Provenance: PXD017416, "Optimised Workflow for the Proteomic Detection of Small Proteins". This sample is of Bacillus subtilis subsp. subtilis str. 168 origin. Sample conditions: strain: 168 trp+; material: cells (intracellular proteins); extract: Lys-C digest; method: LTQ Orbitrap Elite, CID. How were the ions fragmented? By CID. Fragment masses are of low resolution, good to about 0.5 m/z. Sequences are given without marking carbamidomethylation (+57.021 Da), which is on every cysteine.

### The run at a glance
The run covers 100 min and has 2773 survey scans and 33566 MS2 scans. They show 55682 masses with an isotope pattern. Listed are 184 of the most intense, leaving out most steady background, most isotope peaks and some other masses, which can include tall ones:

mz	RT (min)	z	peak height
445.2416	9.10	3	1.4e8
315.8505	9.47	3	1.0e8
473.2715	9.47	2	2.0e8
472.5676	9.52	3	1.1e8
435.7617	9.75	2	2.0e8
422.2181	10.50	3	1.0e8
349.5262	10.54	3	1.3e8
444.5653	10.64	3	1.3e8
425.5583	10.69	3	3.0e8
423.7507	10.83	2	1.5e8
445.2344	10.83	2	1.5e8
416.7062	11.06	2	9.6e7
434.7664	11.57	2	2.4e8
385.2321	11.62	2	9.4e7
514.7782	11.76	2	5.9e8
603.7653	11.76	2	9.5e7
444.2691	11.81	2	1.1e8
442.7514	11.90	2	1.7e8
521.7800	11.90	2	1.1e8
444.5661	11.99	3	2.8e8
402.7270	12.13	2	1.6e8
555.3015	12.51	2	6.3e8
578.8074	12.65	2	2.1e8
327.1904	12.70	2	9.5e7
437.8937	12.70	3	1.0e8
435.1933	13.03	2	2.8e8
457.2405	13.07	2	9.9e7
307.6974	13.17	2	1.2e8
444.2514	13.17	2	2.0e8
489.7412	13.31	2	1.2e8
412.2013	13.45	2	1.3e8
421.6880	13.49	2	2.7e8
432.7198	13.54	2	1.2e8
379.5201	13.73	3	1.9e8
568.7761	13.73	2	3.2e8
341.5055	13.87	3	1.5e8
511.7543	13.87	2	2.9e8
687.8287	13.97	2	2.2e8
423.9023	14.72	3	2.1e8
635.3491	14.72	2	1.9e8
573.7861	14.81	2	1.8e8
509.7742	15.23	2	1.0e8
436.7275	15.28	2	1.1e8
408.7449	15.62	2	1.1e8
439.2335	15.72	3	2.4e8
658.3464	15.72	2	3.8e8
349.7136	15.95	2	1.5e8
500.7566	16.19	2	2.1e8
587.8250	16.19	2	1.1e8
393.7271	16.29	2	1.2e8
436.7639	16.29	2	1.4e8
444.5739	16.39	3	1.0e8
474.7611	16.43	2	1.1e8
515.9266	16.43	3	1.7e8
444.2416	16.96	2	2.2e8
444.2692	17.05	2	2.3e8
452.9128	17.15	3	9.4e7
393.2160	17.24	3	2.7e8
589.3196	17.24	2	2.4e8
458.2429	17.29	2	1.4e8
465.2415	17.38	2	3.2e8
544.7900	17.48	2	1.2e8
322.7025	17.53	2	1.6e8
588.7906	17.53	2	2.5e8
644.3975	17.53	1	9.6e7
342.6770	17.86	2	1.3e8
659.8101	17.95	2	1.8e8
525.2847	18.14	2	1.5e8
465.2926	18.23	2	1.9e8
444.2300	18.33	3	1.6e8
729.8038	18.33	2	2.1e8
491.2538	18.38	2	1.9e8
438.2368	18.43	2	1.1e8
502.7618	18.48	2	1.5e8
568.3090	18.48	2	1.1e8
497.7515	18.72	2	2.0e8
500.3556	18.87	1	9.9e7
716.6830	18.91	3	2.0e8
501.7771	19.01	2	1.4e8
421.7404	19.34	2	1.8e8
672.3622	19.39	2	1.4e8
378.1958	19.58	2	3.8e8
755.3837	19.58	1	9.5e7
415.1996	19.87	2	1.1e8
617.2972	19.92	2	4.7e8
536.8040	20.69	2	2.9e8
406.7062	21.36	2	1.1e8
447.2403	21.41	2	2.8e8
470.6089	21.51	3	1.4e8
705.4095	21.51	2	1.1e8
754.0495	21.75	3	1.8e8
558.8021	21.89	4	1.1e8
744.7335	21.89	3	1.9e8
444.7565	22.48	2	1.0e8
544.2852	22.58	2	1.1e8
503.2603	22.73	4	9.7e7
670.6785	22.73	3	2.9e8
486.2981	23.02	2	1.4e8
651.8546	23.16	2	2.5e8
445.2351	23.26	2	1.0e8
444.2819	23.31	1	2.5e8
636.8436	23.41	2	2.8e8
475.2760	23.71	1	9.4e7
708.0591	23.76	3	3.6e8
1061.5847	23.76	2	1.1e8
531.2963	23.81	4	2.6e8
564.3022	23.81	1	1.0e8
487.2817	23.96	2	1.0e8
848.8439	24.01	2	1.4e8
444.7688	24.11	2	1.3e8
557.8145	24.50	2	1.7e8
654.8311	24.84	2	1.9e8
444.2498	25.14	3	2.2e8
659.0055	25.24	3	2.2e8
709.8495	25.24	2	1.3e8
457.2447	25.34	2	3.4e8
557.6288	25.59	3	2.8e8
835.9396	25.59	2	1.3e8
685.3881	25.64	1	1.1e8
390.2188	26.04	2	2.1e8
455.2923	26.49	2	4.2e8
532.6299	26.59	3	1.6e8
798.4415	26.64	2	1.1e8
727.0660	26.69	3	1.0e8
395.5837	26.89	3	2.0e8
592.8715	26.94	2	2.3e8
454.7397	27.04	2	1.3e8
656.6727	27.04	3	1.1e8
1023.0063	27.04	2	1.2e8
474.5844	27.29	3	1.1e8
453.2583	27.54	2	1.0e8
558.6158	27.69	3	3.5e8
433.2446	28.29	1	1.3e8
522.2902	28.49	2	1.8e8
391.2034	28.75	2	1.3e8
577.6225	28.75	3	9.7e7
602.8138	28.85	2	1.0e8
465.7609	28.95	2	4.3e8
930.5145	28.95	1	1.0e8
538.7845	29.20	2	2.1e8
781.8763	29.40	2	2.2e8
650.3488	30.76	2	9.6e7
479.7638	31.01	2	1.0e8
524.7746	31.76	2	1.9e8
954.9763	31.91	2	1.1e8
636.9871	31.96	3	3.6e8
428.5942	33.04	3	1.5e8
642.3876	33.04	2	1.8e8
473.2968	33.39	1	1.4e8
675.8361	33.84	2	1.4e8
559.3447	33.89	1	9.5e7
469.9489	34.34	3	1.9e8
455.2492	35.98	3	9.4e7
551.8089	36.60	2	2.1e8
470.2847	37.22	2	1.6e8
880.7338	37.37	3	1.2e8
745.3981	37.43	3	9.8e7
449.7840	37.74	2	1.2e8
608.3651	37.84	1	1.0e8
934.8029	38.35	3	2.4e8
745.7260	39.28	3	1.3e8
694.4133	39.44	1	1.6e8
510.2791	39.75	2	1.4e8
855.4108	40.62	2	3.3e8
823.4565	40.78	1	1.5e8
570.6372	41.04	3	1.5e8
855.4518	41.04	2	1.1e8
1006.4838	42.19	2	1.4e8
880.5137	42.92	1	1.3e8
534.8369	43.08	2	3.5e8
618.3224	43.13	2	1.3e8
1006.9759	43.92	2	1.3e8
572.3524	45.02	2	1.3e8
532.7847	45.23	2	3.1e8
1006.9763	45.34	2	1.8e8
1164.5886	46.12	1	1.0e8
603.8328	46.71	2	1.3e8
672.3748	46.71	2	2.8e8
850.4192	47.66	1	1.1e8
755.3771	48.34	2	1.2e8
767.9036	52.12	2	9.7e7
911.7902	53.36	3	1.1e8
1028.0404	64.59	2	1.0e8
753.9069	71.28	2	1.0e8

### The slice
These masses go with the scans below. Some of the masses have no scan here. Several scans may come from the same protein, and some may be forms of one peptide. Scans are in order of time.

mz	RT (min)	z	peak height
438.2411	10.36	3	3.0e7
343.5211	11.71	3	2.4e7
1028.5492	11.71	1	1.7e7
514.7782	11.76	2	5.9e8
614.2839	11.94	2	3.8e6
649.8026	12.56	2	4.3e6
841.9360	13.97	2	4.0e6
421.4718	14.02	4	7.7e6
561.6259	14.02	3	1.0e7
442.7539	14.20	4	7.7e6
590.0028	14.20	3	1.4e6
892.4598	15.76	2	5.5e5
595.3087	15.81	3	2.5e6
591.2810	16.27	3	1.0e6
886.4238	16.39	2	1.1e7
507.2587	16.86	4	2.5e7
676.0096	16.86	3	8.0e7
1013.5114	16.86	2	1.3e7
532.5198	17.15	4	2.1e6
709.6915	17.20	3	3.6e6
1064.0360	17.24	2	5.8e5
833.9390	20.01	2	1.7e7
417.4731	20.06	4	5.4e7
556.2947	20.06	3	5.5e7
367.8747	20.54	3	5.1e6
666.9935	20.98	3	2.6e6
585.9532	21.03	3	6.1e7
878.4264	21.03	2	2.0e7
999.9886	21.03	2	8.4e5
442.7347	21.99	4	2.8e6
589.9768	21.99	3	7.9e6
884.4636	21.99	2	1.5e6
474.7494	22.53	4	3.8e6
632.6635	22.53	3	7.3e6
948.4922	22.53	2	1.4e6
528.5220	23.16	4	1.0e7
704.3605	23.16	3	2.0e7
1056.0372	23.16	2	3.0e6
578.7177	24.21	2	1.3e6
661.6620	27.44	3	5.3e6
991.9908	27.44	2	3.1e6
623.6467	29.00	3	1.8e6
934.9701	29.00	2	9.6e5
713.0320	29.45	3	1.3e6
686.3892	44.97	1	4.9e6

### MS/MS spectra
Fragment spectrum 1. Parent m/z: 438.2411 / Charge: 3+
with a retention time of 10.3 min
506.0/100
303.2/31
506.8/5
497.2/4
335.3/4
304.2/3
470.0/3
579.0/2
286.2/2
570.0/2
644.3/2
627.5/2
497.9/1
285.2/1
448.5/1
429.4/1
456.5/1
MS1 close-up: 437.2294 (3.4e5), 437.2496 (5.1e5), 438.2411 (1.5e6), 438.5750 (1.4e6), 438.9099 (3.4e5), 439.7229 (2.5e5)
Candidates:
1. RSVIGRPEDQR (confidence 0.99)
Protein: Large ribosomal subunit protein uL30 (rpmD, P19947)
Assigned peaks:
mz,ion
286.2,y2-NH3
303.2,y2
335.3,b6^2
506.0,b9^2
579.0,y10^2
644.3,y5

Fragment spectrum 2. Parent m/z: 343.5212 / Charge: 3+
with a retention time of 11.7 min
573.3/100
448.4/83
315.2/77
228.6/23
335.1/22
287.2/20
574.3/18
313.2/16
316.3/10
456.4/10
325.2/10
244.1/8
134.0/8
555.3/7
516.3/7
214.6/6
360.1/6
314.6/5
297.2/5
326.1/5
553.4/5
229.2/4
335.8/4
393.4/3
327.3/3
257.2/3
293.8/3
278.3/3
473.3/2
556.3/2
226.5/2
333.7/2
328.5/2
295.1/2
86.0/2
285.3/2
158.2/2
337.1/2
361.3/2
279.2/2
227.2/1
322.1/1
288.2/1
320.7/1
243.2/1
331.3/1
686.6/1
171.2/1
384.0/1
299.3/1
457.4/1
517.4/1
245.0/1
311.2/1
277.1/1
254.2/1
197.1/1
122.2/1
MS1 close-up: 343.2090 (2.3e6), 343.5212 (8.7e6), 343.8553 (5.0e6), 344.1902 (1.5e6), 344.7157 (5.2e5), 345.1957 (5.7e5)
Candidates:
1. RSVIGRPED (confidence 0.99)
Protein: Large ribosomal subunit protein uL30 (rpmD, P19947)
Assigned peaks:
mz,ion
134.0,y1
228.6,b4^2
244.1,b2
257.2,b5^2
278.3,y5-H2O^2
287.2,y5^2
315.2,a3
325.2,b3-H2O
360.1,y3
361.3,y3+i
393.4,y7^2
448.4,b8^2
456.4,b4
457.4,b4+i
516.3,y4
517.4,y4+i
555.3,y5-H2O
556.3,y5-H2O+i
573.3,y5
574.3,y5+i

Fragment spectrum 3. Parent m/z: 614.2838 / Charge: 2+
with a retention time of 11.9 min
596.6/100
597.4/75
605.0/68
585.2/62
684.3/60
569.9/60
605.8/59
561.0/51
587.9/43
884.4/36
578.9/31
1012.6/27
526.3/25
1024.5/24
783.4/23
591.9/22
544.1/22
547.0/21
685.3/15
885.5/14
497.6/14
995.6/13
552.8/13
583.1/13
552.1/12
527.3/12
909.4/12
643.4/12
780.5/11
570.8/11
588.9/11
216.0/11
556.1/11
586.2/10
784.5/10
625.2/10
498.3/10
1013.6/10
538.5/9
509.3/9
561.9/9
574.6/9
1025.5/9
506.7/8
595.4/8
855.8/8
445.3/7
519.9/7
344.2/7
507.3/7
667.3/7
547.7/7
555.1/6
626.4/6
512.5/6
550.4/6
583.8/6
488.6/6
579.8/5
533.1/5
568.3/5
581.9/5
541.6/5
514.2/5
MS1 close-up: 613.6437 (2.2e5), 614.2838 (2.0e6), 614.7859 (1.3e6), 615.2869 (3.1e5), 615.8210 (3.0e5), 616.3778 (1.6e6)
Candidates:
1. TNQTVVHEDNA (confidence 0.99)
Protein: Large ribosomal subunit protein uL30 (rpmD, P19947)
Assigned peaks:
mz,ion
216.0,b2
344.2,b3
445.3,b4
506.7,y9^2
526.3,b5-H2O
568.3,y5-NH3
569.9,b10^2
585.2,y5
586.2,y5+i
605.0,prec-H2O^2
643.4,b6
667.3,y6-NH3
684.3,y6
685.3,y6+i
780.5,b7
783.4,y7
784.5,y7+i
884.4,y8
885.5,y8+i
909.4,b8
1012.6,y9
1013.6,y9+i
1024.5,b9
1025.5,b9+i

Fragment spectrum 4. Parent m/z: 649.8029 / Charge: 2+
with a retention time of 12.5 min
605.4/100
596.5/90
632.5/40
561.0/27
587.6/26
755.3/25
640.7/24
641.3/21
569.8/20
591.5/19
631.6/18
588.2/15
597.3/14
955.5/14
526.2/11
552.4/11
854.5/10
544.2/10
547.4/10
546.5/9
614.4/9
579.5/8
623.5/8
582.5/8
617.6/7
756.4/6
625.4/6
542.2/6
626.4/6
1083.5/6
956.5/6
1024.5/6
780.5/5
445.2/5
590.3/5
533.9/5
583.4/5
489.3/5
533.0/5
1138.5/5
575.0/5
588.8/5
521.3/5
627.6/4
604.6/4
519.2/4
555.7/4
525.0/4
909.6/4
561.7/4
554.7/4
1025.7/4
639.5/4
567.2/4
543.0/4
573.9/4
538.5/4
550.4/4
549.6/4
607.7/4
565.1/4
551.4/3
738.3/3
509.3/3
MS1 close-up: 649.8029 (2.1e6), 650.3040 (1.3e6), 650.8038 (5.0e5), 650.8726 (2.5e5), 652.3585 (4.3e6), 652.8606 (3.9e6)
Relative to scan 3, this peptide measures about 71.04 Da heavier. Recurring here: scan 3's b4, b7, b8, b9 and b10^2. Shifted by that mass: that scan's y6 to 755.3 (y7 here), y7 to 854.5 (y8 here), y8 to 955.5 (y9 here), y9 to 1083.5 (y10 here).
Candidates:
1. TNQTVVHEDNAA (confidence 0.99)
Protein: Large ribosomal subunit protein uL30 (rpmD, P19947)
Assigned peaks:
mz,ion
445.2,b4
519.2,y5
526.2,b5-H2O
544.2,b5
569.8,b10^2
596.5,b11-H2O^2
605.4,b11^2
625.4,b6-H2O
640.7,prec-H2O^2
738.3,y7-NH3
755.3,y7
756.4,y7+i
780.5,b7
854.5,y8
909.6,b8
955.5,y9
956.5,y9+i
1024.5,b9
1025.7,b9+i
1083.5,y10
1138.5,b10

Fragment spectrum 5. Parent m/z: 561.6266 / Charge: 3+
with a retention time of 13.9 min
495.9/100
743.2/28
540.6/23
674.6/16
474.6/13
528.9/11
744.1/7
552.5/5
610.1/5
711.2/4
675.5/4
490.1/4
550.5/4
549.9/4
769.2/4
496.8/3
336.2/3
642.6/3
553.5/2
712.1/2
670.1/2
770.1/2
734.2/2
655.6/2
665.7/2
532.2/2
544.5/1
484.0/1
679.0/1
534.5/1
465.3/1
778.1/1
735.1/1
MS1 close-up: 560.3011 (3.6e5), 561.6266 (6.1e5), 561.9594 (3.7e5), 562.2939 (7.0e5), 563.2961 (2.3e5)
Candidates:
1. VVHEDNAAIRGM[Oxidation]INK (confidence 0.99)
Protein: Large ribosomal subunit protein uL30 (rpmD, P19947)
Assigned peaks:
mz,ion
336.2,b3
528.9,y14^3
552.5,y10^2
610.1,y11^2
674.6,y12^2
743.2,y13^2

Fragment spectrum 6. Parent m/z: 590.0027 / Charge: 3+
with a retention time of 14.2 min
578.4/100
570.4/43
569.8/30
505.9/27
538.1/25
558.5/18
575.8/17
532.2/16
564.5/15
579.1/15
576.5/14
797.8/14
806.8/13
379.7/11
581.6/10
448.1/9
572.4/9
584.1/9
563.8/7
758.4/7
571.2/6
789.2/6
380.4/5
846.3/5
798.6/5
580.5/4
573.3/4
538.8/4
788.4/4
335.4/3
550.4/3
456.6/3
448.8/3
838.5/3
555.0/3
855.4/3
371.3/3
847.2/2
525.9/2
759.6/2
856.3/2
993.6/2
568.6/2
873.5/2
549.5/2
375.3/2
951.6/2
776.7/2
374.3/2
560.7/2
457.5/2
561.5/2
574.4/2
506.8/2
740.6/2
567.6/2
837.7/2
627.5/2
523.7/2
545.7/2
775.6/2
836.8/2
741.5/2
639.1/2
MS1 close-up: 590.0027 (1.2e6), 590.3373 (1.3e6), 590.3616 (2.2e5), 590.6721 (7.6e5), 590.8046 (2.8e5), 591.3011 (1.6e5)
Against scan 1, the neutral mass is about 455.28 Da heavier. Recurring here: that scan's b9^2. Moved by the same mass, divided by the ion's charge: that scan's y2 to 758.4 (y6 here), y10^2 to 806.8 (y14^2 here).
Candidates:
1. RSVIGRPEDQRVTVR (confidence 0.95)
Protein: Large ribosomal subunit protein uL30 (rpmD, P19947)
Assigned peaks:
mz,ion
375.3,y3
379.7,y6^2
448.1,b8^2
505.9,b9^2
532.2,b14^3 or y14-H2O^3
538.1,y14^3
550.4,y9^2
569.8,b10^2
584.1,prec-H2O^3
758.4,y6
759.6,y6+i
797.8,b14^2 or y14-H2O^2
806.8,y14^2
873.5,y7

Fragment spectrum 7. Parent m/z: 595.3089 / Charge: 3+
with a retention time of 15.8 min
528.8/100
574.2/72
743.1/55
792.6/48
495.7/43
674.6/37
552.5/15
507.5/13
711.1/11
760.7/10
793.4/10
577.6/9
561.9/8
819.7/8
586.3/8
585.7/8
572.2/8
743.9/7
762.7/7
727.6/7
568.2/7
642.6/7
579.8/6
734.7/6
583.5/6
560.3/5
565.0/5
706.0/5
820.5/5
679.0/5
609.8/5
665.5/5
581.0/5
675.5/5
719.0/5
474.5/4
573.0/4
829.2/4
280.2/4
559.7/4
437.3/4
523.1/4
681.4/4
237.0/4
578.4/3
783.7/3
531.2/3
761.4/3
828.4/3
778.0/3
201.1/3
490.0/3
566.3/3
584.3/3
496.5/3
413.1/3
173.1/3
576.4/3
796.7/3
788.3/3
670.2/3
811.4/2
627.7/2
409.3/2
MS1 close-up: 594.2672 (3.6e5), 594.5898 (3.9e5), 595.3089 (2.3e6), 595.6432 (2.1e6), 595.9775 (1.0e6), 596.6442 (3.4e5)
Against scan 5, the neutral mass is about 101.05 Da heavier. Shared peaks include scan 5's y10^2, y12^2, y13^2 and y14^3. Moved by the same mass: scan 5's b3 to 437.3 (b4 here).
Candidates:
1. TVVHEDNAAIRGM[Oxidation]INK (confidence 0.99)
Protein: Large ribosomal subunit protein uL30 (rpmD, P19947)
Assigned peaks:
mz,ion
173.1,a2
201.1,b2
437.3,b4
495.7,y9^2 or y13^3
528.8,y14^3
552.5,y10^2
561.9,y15^3
566.3,b5
674.6,y12^2
681.4,b6
743.1,y13^2
792.6,y14^2
819.7,b15^2

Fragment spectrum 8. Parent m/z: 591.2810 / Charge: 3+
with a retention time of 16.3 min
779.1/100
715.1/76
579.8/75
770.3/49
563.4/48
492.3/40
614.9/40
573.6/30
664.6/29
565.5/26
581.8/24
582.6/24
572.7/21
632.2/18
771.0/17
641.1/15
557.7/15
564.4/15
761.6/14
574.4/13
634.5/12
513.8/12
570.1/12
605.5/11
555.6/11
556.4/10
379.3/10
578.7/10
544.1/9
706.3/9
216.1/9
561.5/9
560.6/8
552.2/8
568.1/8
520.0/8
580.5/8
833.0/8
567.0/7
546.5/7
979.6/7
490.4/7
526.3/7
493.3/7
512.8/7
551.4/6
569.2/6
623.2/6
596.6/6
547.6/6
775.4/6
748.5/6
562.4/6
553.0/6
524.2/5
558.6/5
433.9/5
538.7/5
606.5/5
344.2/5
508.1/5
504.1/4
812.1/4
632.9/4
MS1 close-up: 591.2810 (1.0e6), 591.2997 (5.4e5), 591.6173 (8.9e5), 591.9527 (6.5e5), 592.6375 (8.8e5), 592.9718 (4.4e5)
Relative to scan 4, this peptide measures about 473.23 Da heavier. The peaks in common include scan 4's b5, b10^2 and b11^2.
Candidates:
1. TNQTVVHEDNAAIRGM[Oxidation] (confidence 0.90)
Protein: Large ribosomal subunit protein uL30 (rpmD, P19947)
Assigned peaks:
mz,ion
216.1,b2
344.2,b3
379.3,y3
492.3,y4
493.3,y4+i
512.8,b9^2
526.3,b5-H2O
544.1,b5
556.4,y10-H2O^2
557.7,y15^3
563.4,y5
564.4,y5+i
565.5,y10^2
570.1,b10^2
605.5,b11^2
614.9,y11^2
634.5,y6
641.1,b12^2
664.6,y12^2
715.1,y13^2
748.5,y7
775.4,b14^2
779.1,y14^2

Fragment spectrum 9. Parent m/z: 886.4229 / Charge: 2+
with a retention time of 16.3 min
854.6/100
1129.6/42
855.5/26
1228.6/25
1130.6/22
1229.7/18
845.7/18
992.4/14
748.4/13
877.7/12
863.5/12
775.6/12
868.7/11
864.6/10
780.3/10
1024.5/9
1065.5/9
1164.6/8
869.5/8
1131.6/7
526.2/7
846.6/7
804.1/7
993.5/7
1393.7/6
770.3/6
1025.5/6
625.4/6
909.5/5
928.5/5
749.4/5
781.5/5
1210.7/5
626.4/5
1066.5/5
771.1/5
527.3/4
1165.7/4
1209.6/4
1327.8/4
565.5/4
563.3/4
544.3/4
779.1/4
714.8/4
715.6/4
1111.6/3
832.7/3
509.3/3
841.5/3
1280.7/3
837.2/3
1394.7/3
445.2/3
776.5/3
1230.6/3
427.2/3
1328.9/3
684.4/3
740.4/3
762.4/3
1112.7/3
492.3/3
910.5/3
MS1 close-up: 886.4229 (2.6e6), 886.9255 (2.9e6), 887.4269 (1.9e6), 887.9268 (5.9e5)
Same neutral mass as scan 8, at another charge and at about the same time. The peaks in common include that scan's b5, b14^2, y4, y5, y7 and y14^2.
Candidates:
1. TNQTVVHEDNAAIRGM[Oxidation] (confidence 0.99)
Protein: Large ribosomal subunit protein uL30 (rpmD, P19947)
Assigned peaks:
mz,ion
427.2,b4-H2O
445.2,b4
492.3,y4
544.3,b5
563.3,y5
625.4,b6-H2O
748.4,y7
749.4,y7+i
762.4,b7-H2O
775.6,b14^2
779.1,y14^2
780.3,b7
781.5,b7+i
863.5,y8
877.7,prec-H2O^2
909.5,b8
910.5,b8+i
992.4,y9
993.5,y9+i
1024.5,b9
1025.5,b9+i
1111.6,y10-H2O
1112.7,y10-H2O+i
1129.6,y10
1130.6,y10+i
1209.6,b11
1210.7,y11-H2O
1228.6,y11
1229.7,y11+i
1280.7,b12
1327.8,y12
1328.9,y12+i
1393.7,b13
1394.7,b13+i

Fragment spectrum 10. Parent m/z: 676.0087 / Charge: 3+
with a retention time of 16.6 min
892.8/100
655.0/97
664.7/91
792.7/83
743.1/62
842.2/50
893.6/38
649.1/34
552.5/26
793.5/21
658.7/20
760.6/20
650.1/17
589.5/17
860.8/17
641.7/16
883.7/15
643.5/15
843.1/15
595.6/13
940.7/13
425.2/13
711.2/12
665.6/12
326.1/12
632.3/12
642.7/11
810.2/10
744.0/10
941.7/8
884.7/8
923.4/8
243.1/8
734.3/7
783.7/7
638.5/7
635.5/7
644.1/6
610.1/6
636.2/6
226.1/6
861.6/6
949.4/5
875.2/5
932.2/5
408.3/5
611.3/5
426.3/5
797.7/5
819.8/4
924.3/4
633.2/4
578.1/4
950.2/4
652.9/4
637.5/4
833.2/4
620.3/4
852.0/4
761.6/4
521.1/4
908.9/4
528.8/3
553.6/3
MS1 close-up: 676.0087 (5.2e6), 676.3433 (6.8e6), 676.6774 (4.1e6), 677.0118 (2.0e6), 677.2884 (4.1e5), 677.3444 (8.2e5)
Relative to scan 7, this peptide measures about 242.10 Da heavier. Shared peaks include scan 7's y10^2, y13^2 and y14^2. Moved by the same mass, divided by the ion's charge: that scan's b6 to 923.4 (b8 here), b15^2 to 940.7 (b17^2 here).
Candidates:
1. NQTVVHEDNAAIRGM[Oxidation]INK (confidence 0.99)
Protein: Large ribosomal subunit protein uL30 (rpmD, P19947)
Assigned peaks:
mz,ion
226.1,b2-NH3
326.1,b3-H2O
425.2,b4-H2O
426.3,b4-H2O+i
552.5,y10^2
589.5,b16^3 or y16-H2O^3
595.6,y16^3
743.1,y13^2
792.7,y14^2
842.2,y15^2
883.7,b16^2 or y16-H2O^2
892.8,y16^2
923.4,b8
924.3,b8+i
940.7,b17^2

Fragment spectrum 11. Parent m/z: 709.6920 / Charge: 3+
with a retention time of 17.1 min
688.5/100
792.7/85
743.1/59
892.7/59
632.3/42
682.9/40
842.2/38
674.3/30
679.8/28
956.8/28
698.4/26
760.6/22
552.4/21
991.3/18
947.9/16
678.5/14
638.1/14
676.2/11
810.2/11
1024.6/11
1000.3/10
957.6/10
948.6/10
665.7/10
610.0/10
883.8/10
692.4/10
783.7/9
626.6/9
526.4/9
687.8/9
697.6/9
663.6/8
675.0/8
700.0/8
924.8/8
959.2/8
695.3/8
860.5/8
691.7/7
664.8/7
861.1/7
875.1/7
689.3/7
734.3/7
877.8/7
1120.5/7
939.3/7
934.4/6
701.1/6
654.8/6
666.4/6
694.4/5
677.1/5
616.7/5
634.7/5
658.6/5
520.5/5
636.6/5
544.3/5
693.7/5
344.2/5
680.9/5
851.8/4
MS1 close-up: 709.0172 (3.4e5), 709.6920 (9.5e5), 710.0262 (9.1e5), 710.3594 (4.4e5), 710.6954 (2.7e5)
Against scan 10, the neutral mass is about 101.05 Da heavier. Recurring here: that scan's y10^2, y13^2, y14^2, y15^2 and y16^2. Shifted by that mass, divided by the ion's charge: that scan's b8 to 1024.6 (b9 here), b17^2 to 991.3 (b18^2 here).
Candidates:
1. TNQTVVHEDNAAIRGM[Oxidation]INK (confidence 0.99)
Protein: Large ribosomal subunit protein uL30 (rpmD, P19947)
Assigned peaks:
mz,ion
344.2,b3
526.4,b5-H2O
544.3,b5
552.4,y10^2
610.0,y11^2
638.1,y17^3
674.3,y12^2
676.2,y18^3
688.5,b13-H2O^2
697.6,b13^2
743.1,y13^2
792.7,y14^2
842.2,y15^2
892.7,y16^2
956.8,y17^2
991.3,b18^2
1024.6,b9
1120.5,b10-H2O

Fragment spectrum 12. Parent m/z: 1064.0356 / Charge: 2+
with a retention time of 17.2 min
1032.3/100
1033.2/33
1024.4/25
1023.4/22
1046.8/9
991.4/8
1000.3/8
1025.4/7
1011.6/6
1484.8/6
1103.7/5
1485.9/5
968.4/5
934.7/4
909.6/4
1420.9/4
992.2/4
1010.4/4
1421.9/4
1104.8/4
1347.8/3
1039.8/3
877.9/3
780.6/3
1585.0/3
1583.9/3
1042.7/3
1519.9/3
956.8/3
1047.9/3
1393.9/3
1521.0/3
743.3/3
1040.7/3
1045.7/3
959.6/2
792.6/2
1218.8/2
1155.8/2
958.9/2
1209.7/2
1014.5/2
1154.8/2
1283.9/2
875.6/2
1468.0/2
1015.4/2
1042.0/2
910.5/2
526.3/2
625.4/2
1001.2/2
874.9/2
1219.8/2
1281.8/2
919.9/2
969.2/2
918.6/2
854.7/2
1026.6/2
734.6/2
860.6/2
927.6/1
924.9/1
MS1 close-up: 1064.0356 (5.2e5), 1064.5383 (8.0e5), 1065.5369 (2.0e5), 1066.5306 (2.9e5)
The same neutral mass as scan 11, at another charge and at about the same time. Recurring here: scan 11's b9, b18^2, y14^2 and y17^2.
Candidates:
1. TNQTVVHEDNAAIRGM[Oxidation]INK (confidence 0.99)
Protein: Large ribosomal subunit protein uL30 (rpmD, P19947)
Assigned peaks:
mz,ion
625.4,b6-H2O
780.6,b7
792.6,y14^2
909.6,b8
910.5,b8+i
918.6,y8
956.8,y17^2
991.4,b18^2
1024.4,b9
1025.4,b9+i
1103.7,y10
1104.8,y10+i
1209.7,b11
1218.8,y11
1219.8,y11+i
1347.8,y12
1393.9,b13
1484.8,y13
1485.9,y13+i
1583.9,y14
1585.0,y14+i

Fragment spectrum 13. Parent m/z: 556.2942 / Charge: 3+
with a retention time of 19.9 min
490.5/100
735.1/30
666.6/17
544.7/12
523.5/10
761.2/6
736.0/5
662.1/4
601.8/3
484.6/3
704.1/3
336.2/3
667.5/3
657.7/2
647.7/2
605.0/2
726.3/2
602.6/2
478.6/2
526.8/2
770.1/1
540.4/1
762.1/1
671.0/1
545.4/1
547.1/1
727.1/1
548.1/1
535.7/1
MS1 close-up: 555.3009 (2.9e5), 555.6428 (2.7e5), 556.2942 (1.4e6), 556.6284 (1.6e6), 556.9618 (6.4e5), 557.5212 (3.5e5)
Against scan 5, the neutral mass is about 16.00 Da lighter. Shared peaks include that scan's b3. Shifted by that mass, divided by the ion's charge: that scan's y11^2 to 601.8, y12^2 to 666.6, y13^2 to 735.1, y14^3 to 523.5.
Candidates:
1. VVHEDNAAIRGMINK (confidence 0.99)
Protein: Large ribosomal subunit protein uL30 (rpmD, P19947)
Assigned peaks:
mz,ion
336.2,b3
490.5,y13^3
523.5,y14^3
544.7,y10^2 or b10-H2O^2
601.8,y11^2
647.7,b12^2
666.6,y12^2
704.1,b13^2
735.1,y13^2
761.2,b14^2

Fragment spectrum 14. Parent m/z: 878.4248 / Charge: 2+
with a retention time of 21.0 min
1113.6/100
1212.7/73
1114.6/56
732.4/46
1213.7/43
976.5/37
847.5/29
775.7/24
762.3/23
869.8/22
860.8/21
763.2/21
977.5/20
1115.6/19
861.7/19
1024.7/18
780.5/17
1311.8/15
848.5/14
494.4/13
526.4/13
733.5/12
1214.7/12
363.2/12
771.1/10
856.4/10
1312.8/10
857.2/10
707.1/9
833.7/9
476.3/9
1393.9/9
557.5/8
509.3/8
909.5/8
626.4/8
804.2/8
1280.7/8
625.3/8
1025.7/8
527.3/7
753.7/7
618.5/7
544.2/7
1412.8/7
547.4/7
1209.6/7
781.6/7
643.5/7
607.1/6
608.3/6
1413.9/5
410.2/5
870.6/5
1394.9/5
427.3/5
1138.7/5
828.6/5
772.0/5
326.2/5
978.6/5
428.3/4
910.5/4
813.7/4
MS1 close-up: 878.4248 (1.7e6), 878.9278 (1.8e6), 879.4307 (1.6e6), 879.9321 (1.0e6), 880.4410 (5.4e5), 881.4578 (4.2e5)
Compared with scan 8, the neutral mass is about 15.99 Da lighter. The peaks in common include that scan's b14^2. Shifted by that mass: that scan's y3 to 363.2, y4 to 476.3, y5 to 547.4, y6 to 618.5, y7 to 732.4.
Candidates:
1. TNQTVVHEDNAAIRGM (confidence 0.99)
Protein: Large ribosomal subunit protein uL30 (rpmD, P19947)
Assigned peaks:
mz,ion
326.2,b3-H2O
363.2,y3
427.3,b4-H2O
476.3,y4
526.4,b5-H2O
547.4,y5
557.5,y10^2
607.1,y11^2
618.5,y6
625.3,b6-H2O
626.4,b6-NH3
643.5,b6
707.1,y13^2
732.4,y7
733.5,y7+i
771.1,y14^2
775.7,b14^2
780.5,b7
781.6,b7+i
804.2,b15^2
847.5,y8
848.5,y8+i
869.8,prec-H2O^2
909.5,b8
910.5,b8+i
976.5,y9
977.5,y9+i
1024.7,b9
1025.7,b9+i
1113.6,y10
1114.6,y10+i
1138.7,b10
1209.6,b11
1212.7,y11
1213.7,y11+i
1280.7,b12
1311.8,y12
1312.8,y12+i
1393.9,b13
1412.8,y13
1413.9,y13+i

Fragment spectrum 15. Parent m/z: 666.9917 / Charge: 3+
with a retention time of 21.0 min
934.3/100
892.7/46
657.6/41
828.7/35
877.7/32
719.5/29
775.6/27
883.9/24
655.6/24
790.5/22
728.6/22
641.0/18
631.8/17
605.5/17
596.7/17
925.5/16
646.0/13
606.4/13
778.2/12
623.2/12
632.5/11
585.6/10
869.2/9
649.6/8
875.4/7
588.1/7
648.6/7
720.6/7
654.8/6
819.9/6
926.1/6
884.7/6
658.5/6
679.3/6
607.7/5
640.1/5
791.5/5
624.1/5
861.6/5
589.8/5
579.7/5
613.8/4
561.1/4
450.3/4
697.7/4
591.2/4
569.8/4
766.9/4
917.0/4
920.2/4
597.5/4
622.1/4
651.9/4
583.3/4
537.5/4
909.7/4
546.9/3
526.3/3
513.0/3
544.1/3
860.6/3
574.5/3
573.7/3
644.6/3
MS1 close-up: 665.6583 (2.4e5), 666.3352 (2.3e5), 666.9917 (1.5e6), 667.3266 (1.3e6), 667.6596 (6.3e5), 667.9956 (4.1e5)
Relative to scan 11, the neutral mass is about 128.10 Da lighter. Moved by the same mass, divided by the ion's charge: that scan's y14^2 to 728.6 (y13^2 here), y15^2 to 778.2 (y14^2 here), y16^2 to 828.7 (y15^2 here), y17^2 to 892.7 (y16^2 here).
Candidates:
1. TNQTVVHEDNAAIRGM[Oxidation]IN (confidence 0.99)
Protein: Large ribosomal subunit protein uL30 (rpmD, P19947)
Assigned peaks:
mz,ion
450.3,y4
585.6,b16^3
605.5,b11^2
623.2,b17^3
641.0,b12^2
719.5,y6
720.6,y6+i
728.6,y13^2
775.6,b14^2
778.2,y14^2
790.5,y7
791.5,y7+i
828.7,y15^2
861.6,y8
877.7,b16^2
892.7,y16^2
934.3,b17^2

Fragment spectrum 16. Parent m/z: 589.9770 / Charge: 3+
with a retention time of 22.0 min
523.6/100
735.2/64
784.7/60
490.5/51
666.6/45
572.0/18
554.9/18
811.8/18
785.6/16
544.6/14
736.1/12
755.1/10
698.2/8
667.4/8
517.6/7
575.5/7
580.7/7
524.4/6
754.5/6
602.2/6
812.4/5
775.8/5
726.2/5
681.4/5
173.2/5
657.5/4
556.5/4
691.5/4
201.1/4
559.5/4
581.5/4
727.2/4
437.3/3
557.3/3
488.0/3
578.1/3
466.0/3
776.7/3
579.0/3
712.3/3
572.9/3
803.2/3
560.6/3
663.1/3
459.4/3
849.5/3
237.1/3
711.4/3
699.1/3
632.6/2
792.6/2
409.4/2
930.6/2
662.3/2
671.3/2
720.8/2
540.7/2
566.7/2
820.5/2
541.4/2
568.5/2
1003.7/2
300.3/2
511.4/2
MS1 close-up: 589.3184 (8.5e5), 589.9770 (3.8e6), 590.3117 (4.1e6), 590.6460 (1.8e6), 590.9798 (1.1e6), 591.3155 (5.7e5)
Against scan 7, the neutral mass is about 16.00 Da lighter. Recurring here: scan 7's b2, b4 and b6. Shifted by that mass, divided by the ion's charge: scan 7's b15^2 to 811.8, y10^2 to 544.6, y12^2 to 666.6, y13^2 to 735.2, y14^2 to 784.7.
Candidates:
1. TVVHEDNAAIRGMINK (confidence 0.99)
Protein: Large ribosomal subunit protein uL30 (rpmD, P19947)
Assigned peaks:
mz,ion
173.2,a2
201.1,b2
300.3,b3
437.3,b4
490.5,y13^3
523.6,y14^3
544.6,y10^2
666.6,y12^2
681.4,b6
698.2,b13^2
735.2,y13^2
754.5,b14^2
784.7,y14^2
811.8,b15^2

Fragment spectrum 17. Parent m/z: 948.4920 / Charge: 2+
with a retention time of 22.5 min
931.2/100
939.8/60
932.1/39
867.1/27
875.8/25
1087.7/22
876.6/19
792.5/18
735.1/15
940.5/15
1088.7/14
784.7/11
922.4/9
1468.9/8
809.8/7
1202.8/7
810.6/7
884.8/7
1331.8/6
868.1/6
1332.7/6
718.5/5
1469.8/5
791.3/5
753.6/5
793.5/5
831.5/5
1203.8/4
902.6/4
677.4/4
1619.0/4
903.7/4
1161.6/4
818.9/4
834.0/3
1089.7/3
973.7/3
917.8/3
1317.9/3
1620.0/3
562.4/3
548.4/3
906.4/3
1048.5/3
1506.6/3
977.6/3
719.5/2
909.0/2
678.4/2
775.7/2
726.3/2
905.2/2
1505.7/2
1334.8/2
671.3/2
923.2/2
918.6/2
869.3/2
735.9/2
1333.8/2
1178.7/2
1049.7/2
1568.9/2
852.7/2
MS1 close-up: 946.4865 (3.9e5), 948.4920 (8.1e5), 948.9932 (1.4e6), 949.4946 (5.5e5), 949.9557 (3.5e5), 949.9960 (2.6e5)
Candidates:
1. QTVVHEDNAAIRGMINK (confidence 0.99)
Protein: Large ribosomal subunit protein uL30 (rpmD, P19947)
Assigned peaks:
mz,ion
548.4,b5-NH3
562.4,y5
677.4,b6-NH3
678.4,b6-NH3+i
718.5,y6
719.5,y6+i
735.1,y13^2
784.7,y14^2
792.5,b7-NH3
793.5,b7-NH3+i
831.5,y7
834.0,y15^2
875.8,y16-H2O^2 or b16^2
902.6,y8
906.4,b8-NH3
939.8,prec-H2O^2
973.7,y9
977.6,b9-NH3
1048.5,b10-NH3
1087.7,y10
1088.7,y10+i
1161.6,b11-NH3
1178.7,b11
1202.8,y11
1203.8,y11+i
1317.9,b12-NH3
1331.8,y12
1332.7,y12+i
1334.8,b12
1468.9,y13
1469.8,y13+i
1619.0,b15-NH3
1620.0,b15-NH3+i

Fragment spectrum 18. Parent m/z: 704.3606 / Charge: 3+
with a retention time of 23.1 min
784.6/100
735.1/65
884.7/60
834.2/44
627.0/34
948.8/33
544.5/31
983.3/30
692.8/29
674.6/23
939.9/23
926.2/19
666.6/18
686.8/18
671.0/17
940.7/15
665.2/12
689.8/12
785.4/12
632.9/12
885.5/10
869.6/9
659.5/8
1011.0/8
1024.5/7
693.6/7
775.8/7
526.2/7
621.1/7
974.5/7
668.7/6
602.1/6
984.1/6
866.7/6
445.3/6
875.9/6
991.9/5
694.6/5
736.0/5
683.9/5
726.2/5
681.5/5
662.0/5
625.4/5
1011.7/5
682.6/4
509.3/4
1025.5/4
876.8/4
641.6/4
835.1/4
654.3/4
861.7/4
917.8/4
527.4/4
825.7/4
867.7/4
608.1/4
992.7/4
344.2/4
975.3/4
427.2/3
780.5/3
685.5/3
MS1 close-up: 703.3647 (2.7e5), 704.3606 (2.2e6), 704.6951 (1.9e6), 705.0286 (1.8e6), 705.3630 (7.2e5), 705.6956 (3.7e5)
Compared with scan 11, this peptide measures about 15.99 Da lighter. Shared peaks include scan 11's b3 and b9. Moved by the same mass, divided by the ion's charge: that scan's b18^2 to 983.3, y10^2 to 544.5, y12^2 to 666.6, y13^2 to 735.1, y14^2 to 784.6.
Candidates:
1. TNQTVVHEDNAAIRGMINK (confidence 0.99)
Protein: Large ribosomal subunit protein uL30 (rpmD, P19947)
Assigned peaks:
mz,ion
344.2,b3
427.2,b4-H2O
445.3,b4
526.2,b5-H2O
544.5,y10^2
632.9,y17^3
666.6,y12^2
671.0,y18^3
735.1,y13^2
780.5,b7
784.6,y14^2
834.2,y15^2
869.6,b16^2
884.7,y16^2
926.2,b17^2
939.9,y17-NH3^2 or y17-H2O^2
948.8,y17^2
983.3,b18^2
1024.5,b9
1025.5,b9+i

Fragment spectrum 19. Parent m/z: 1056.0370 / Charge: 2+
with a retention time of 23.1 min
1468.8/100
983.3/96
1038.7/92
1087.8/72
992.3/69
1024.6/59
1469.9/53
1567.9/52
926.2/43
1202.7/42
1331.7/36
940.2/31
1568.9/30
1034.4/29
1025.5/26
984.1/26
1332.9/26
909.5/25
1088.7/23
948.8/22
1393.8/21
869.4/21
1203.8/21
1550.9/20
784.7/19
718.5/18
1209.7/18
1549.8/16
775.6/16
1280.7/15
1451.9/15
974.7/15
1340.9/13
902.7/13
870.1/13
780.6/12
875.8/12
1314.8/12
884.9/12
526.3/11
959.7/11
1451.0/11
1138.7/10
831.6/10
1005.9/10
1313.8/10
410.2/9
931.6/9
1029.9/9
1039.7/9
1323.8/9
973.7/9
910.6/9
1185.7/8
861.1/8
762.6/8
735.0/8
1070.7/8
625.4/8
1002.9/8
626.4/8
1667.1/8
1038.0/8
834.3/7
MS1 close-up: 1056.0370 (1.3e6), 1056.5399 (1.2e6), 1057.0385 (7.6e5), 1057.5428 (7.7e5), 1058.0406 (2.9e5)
The same neutral mass as scan 18, in a different charge state and at about the same time. The peaks in common include that scan's b7, b9, b17^2, b18^2, y13^2, y14^2, y15^2 and y17^2.
Candidates:
1. TNQTVVHEDNAAIRGMINK (confidence 0.99)
Protein: Large ribosomal subunit protein uL30 (rpmD, P19947)
Assigned peaks:
mz,ion
526.3,b5-H2O
625.4,b6-H2O
718.5,y6
735.0,y13^2
762.6,b7-H2O
775.6,b14^2 or y14-H2O^2
780.6,b7
784.7,y14^2
831.6,y7
834.3,y15^2
902.7,y8
909.5,b8
910.6,b8+i
926.2,b17^2
948.8,y17^2
973.7,y9
983.3,b18^2
1005.9,y18^2
1024.6,b9
1025.5,b9+i
1070.7,y10-NH3
1087.8,y10
1088.7,y10+i
1138.7,b10
1185.7,y11-NH3
1202.7,y11
1203.8,y11+i
1209.7,b11
1280.7,b12
1313.8,y12-H2O
1331.7,y12
1332.9,y12+i
1393.8,b13
1468.8,y13
1469.9,y13+i
1549.8,b14
1550.9,y14-NH3
1567.9,y14
1568.9,y14+i
1667.1,y15

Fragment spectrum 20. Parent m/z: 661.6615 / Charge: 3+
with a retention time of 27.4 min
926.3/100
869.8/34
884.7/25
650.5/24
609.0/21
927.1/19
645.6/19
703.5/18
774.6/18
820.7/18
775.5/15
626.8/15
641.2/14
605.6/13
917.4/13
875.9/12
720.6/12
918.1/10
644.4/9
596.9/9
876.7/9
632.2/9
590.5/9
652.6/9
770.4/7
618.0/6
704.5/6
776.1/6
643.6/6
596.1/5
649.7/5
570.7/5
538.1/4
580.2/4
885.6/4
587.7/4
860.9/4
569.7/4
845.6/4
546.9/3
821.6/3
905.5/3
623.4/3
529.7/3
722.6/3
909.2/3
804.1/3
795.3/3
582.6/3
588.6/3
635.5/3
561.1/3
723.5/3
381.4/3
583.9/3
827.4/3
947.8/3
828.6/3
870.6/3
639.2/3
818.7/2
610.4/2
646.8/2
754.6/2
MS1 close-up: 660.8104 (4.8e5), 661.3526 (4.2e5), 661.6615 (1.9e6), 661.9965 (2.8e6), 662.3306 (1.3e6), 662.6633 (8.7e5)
Compared with scan 15, the neutral mass is about 15.99 Da lighter. Shared peaks include that scan's b11^2 and b12^2. Moved by the same mass, divided by the ion's charge: scan 15's b16^2 to 869.8, b17^2 to 926.3, y6 to 703.5, y7 to 774.6, y8 to 845.6.
Candidates:
1. TNQTVVHEDNAAIRGMIN (confidence 0.99)
Protein: Large ribosomal subunit protein uL30 (rpmD, P19947)
Assigned peaks:
mz,ion
590.5,y5
605.6,b11^2
641.2,b12^2
643.6,b6
703.5,y6
704.5,y6+i
720.6,y13^2
774.6,y7
820.7,y15^2
845.6,y8
869.8,b16^2
884.7,y16^2
926.3,b17^2

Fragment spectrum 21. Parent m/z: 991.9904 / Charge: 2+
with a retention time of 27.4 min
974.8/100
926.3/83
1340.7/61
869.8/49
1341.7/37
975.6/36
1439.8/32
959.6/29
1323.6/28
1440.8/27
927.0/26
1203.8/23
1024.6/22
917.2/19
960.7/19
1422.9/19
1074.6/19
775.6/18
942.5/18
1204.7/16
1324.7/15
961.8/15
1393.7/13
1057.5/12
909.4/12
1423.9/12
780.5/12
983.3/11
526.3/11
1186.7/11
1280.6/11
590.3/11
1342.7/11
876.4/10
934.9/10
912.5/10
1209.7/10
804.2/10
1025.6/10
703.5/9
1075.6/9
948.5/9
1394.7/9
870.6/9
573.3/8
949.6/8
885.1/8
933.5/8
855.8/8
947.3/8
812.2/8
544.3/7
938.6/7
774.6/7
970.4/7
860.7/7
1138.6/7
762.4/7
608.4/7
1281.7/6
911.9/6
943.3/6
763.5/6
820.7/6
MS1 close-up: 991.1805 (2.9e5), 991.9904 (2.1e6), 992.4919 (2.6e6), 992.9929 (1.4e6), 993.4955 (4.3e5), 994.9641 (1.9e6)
Same neutral mass as scan 20, in a different charge state and at about the same time. The peaks in common include scan 20's b16^2, b17^2, y5, y6, y7 and y15^2.
Candidates:
1. TNQTVVHEDNAAIRGMIN (confidence 0.99)
Protein: Large ribosomal subunit protein uL30 (rpmD, P19947)
Assigned peaks:
mz,ion
526.3,b5-H2O
544.3,b5
573.3,y5-NH3
590.3,y5
703.5,y6
762.4,b7-H2O
774.6,y7
775.6,b14^2
780.5,b7
804.2,b15^2
820.7,y15^2
869.8,b16^2
909.4,b8
926.3,b17^2
959.6,y9
960.7,y9+i
983.3,prec-H2O^2
1024.6,b9
1025.6,b9+i
1074.6,y10
1075.6,y10+i
1138.6,b10
1186.7,y11-NH3
1203.8,y11
1204.7,y11+i
1209.7,b11
1280.6,b12
1281.7,b12+i
1323.6,y12-NH3
1324.7,y12-NH3+i
1340.7,y12
1341.7,y12+i
1393.7,b13
1394.7,b13+i
1439.8,y13
1440.8,y13+i

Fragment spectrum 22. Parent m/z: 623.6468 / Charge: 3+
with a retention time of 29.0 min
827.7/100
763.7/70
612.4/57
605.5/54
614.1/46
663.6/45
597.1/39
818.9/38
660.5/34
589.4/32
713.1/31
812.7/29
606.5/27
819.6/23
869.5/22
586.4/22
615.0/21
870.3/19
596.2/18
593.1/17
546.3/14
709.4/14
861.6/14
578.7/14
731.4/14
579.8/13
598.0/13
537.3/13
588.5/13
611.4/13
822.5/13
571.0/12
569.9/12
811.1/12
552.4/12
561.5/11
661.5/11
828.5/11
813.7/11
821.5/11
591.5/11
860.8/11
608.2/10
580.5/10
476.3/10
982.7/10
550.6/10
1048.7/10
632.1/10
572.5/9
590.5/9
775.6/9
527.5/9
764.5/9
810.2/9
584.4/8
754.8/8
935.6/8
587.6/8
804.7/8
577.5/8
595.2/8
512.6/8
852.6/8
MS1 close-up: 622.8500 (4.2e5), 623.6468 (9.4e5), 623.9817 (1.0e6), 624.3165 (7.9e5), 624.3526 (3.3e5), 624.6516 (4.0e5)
Relative to scan 14, the neutral mass is about 113.08 Da heavier. Recurring here: scan 14's b14^2. Moved by the same mass, divided by the ion's charge: that scan's y3 to 476.3 (y4 here), y4 to 589.4 (y5 here), y5 to 660.5 (y6 here), y6 to 731.4 (y7 here), y10^2 to 614.1 (y11^2 here).
Candidates:
1. TNQTVVHEDNAAIRGMI (confidence 0.99)
Protein: Large ribosomal subunit protein uL30 (rpmD, P19947)
Assigned peaks:
mz,ion
476.3,y4
512.6,b9^2
569.9,b10^2
589.4,y5
590.5,y5+i
605.5,b11^2
614.1,y11^2
660.5,y6
661.5,y6+i
663.6,y12^2
713.1,y13^2
731.4,y7
763.7,y14^2
775.6,b14^2
827.7,y15^2
869.5,b16^2

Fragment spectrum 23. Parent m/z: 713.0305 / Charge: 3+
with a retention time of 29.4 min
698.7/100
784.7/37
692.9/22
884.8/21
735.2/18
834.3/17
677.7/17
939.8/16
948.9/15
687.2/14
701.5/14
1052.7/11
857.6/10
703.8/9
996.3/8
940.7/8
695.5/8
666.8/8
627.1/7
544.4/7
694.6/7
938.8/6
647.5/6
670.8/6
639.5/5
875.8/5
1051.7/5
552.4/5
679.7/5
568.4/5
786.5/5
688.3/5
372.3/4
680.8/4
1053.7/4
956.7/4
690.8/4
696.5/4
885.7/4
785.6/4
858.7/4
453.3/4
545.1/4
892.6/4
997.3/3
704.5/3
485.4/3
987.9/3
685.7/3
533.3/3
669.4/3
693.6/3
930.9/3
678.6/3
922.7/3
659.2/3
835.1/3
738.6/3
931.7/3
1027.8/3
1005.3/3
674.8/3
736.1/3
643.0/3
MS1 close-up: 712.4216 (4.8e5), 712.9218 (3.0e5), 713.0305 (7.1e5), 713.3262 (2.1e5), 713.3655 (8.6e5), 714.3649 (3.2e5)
Against scan 18, the neutral mass is about 26.01 Da heavier. Shared peaks include scan 18's y13^2, y14^2, y15^2, y16^2 and y17^2. Shifted by that mass, divided by the ion's charge: scan 18's b18^2 to 996.3.
Candidates:
1. [Delta:H(2)C(2)]-TNQTVVHEDNAAIRGMINK (confidence 0.80)
Protein: Large ribosomal subunit protein uL30 (rpmD, P19947), if the peptide is right
Assigned peaks:
mz,ion
669.4,b6
701.5,b13-H2O^2 or y6-NH3
735.2,y13^2
784.7,y14^2
834.3,y15^2
884.8,y16^2
948.9,y17^2
996.3,b18^2

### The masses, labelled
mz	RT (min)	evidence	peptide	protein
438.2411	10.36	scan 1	RSVIGRPEDQR	rpmD
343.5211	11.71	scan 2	RSVIGRPED	rpmD
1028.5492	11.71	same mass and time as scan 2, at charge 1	RSVIGRPED	rpmD
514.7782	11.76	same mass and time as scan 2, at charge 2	RSVIGRPED	rpmD
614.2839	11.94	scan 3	TNQTVVHEDNA	rpmD
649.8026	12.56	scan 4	TNQTVVHEDNAA	rpmD
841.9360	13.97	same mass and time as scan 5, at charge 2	VVHEDNAAIRGM[Oxidation]INK	rpmD
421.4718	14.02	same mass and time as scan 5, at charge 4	VVHEDNAAIRGM[Oxidation]INK	rpmD
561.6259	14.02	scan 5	VVHEDNAAIRGM[Oxidation]INK	rpmD
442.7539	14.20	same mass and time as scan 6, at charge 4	RSVIGRPEDQRVTVR	rpmD
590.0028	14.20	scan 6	RSVIGRPEDQRVTVR	rpmD
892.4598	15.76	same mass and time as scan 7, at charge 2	TVVHEDNAAIRGM[Oxidation]INK	rpmD
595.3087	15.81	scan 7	TVVHEDNAAIRGM[Oxidation]INK	rpmD
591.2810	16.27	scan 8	TNQTVVHEDNAAIRGM[Oxidation]	rpmD
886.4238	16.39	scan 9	TNQTVVHEDNAAIRGM[Oxidation]	rpmD
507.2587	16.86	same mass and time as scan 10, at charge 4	NQTVVHEDNAAIRGM[Oxidation]INK	rpmD
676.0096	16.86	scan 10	NQTVVHEDNAAIRGM[Oxidation]INK	rpmD
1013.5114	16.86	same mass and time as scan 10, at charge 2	NQTVVHEDNAAIRGM[Oxidation]INK	rpmD
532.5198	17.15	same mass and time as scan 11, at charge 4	TNQTVVHEDNAAIRGM[Oxidation]INK	rpmD
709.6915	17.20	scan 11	TNQTVVHEDNAAIRGM[Oxidation]INK	rpmD
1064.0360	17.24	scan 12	TNQTVVHEDNAAIRGM[Oxidation]INK	rpmD
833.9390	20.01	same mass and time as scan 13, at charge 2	VVHEDNAAIRGMINK	rpmD
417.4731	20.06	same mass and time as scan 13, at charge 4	VVHEDNAAIRGMINK	rpmD
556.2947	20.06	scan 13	VVHEDNAAIRGMINK	rpmD
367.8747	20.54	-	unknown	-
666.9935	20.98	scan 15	TNQTVVHEDNAAIRGM[Oxidation]IN	rpmD
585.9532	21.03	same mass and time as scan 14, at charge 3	TNQTVVHEDNAAIRGM	rpmD
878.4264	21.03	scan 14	TNQTVVHEDNAAIRGM	rpmD
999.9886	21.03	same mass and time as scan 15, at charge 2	TNQTVVHEDNAAIRGM[Oxidation]IN	rpmD
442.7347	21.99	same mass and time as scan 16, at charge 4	TVVHEDNAAIRGMINK	rpmD
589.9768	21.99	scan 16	TVVHEDNAAIRGMINK	rpmD
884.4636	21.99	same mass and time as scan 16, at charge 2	TVVHEDNAAIRGMINK	rpmD
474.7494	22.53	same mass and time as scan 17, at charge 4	QTVVHEDNAAIRGMINK	rpmD
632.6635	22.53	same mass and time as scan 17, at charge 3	QTVVHEDNAAIRGMINK	rpmD
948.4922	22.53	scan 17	QTVVHEDNAAIRGMINK	rpmD
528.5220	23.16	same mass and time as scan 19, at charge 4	TNQTVVHEDNAAIRGMINK	rpmD
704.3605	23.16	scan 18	TNQTVVHEDNAAIRGMINK	rpmD
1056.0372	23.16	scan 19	TNQTVVHEDNAAIRGMINK	rpmD
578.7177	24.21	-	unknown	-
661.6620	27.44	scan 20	TNQTVVHEDNAAIRGMIN	rpmD
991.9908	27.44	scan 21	TNQTVVHEDNAAIRGMIN	rpmD
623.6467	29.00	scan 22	TNQTVVHEDNAAIRGMI	rpmD
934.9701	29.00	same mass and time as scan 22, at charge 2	TNQTVVHEDNAAIRGMI	rpmD
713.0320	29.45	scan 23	[Delta:H(2)C(2)]-TNQTVVHEDNAAIRGMINK (uncertain)	rpmD, if the peptide is right
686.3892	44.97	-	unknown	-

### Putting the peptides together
- Scans 1, 2, 3, 4, 5, 6, 7, 8, 9, 10, 11, 12, 13, 14, 15, 16, 17, 18, 19, 20, 21 and 22: 13 peptides of Large ribosomal subunit protein uL30 (rpmD, P19947). These scans cover residues 10-24 and 31-49 of its 59 residues. Scan 23 may belong here too.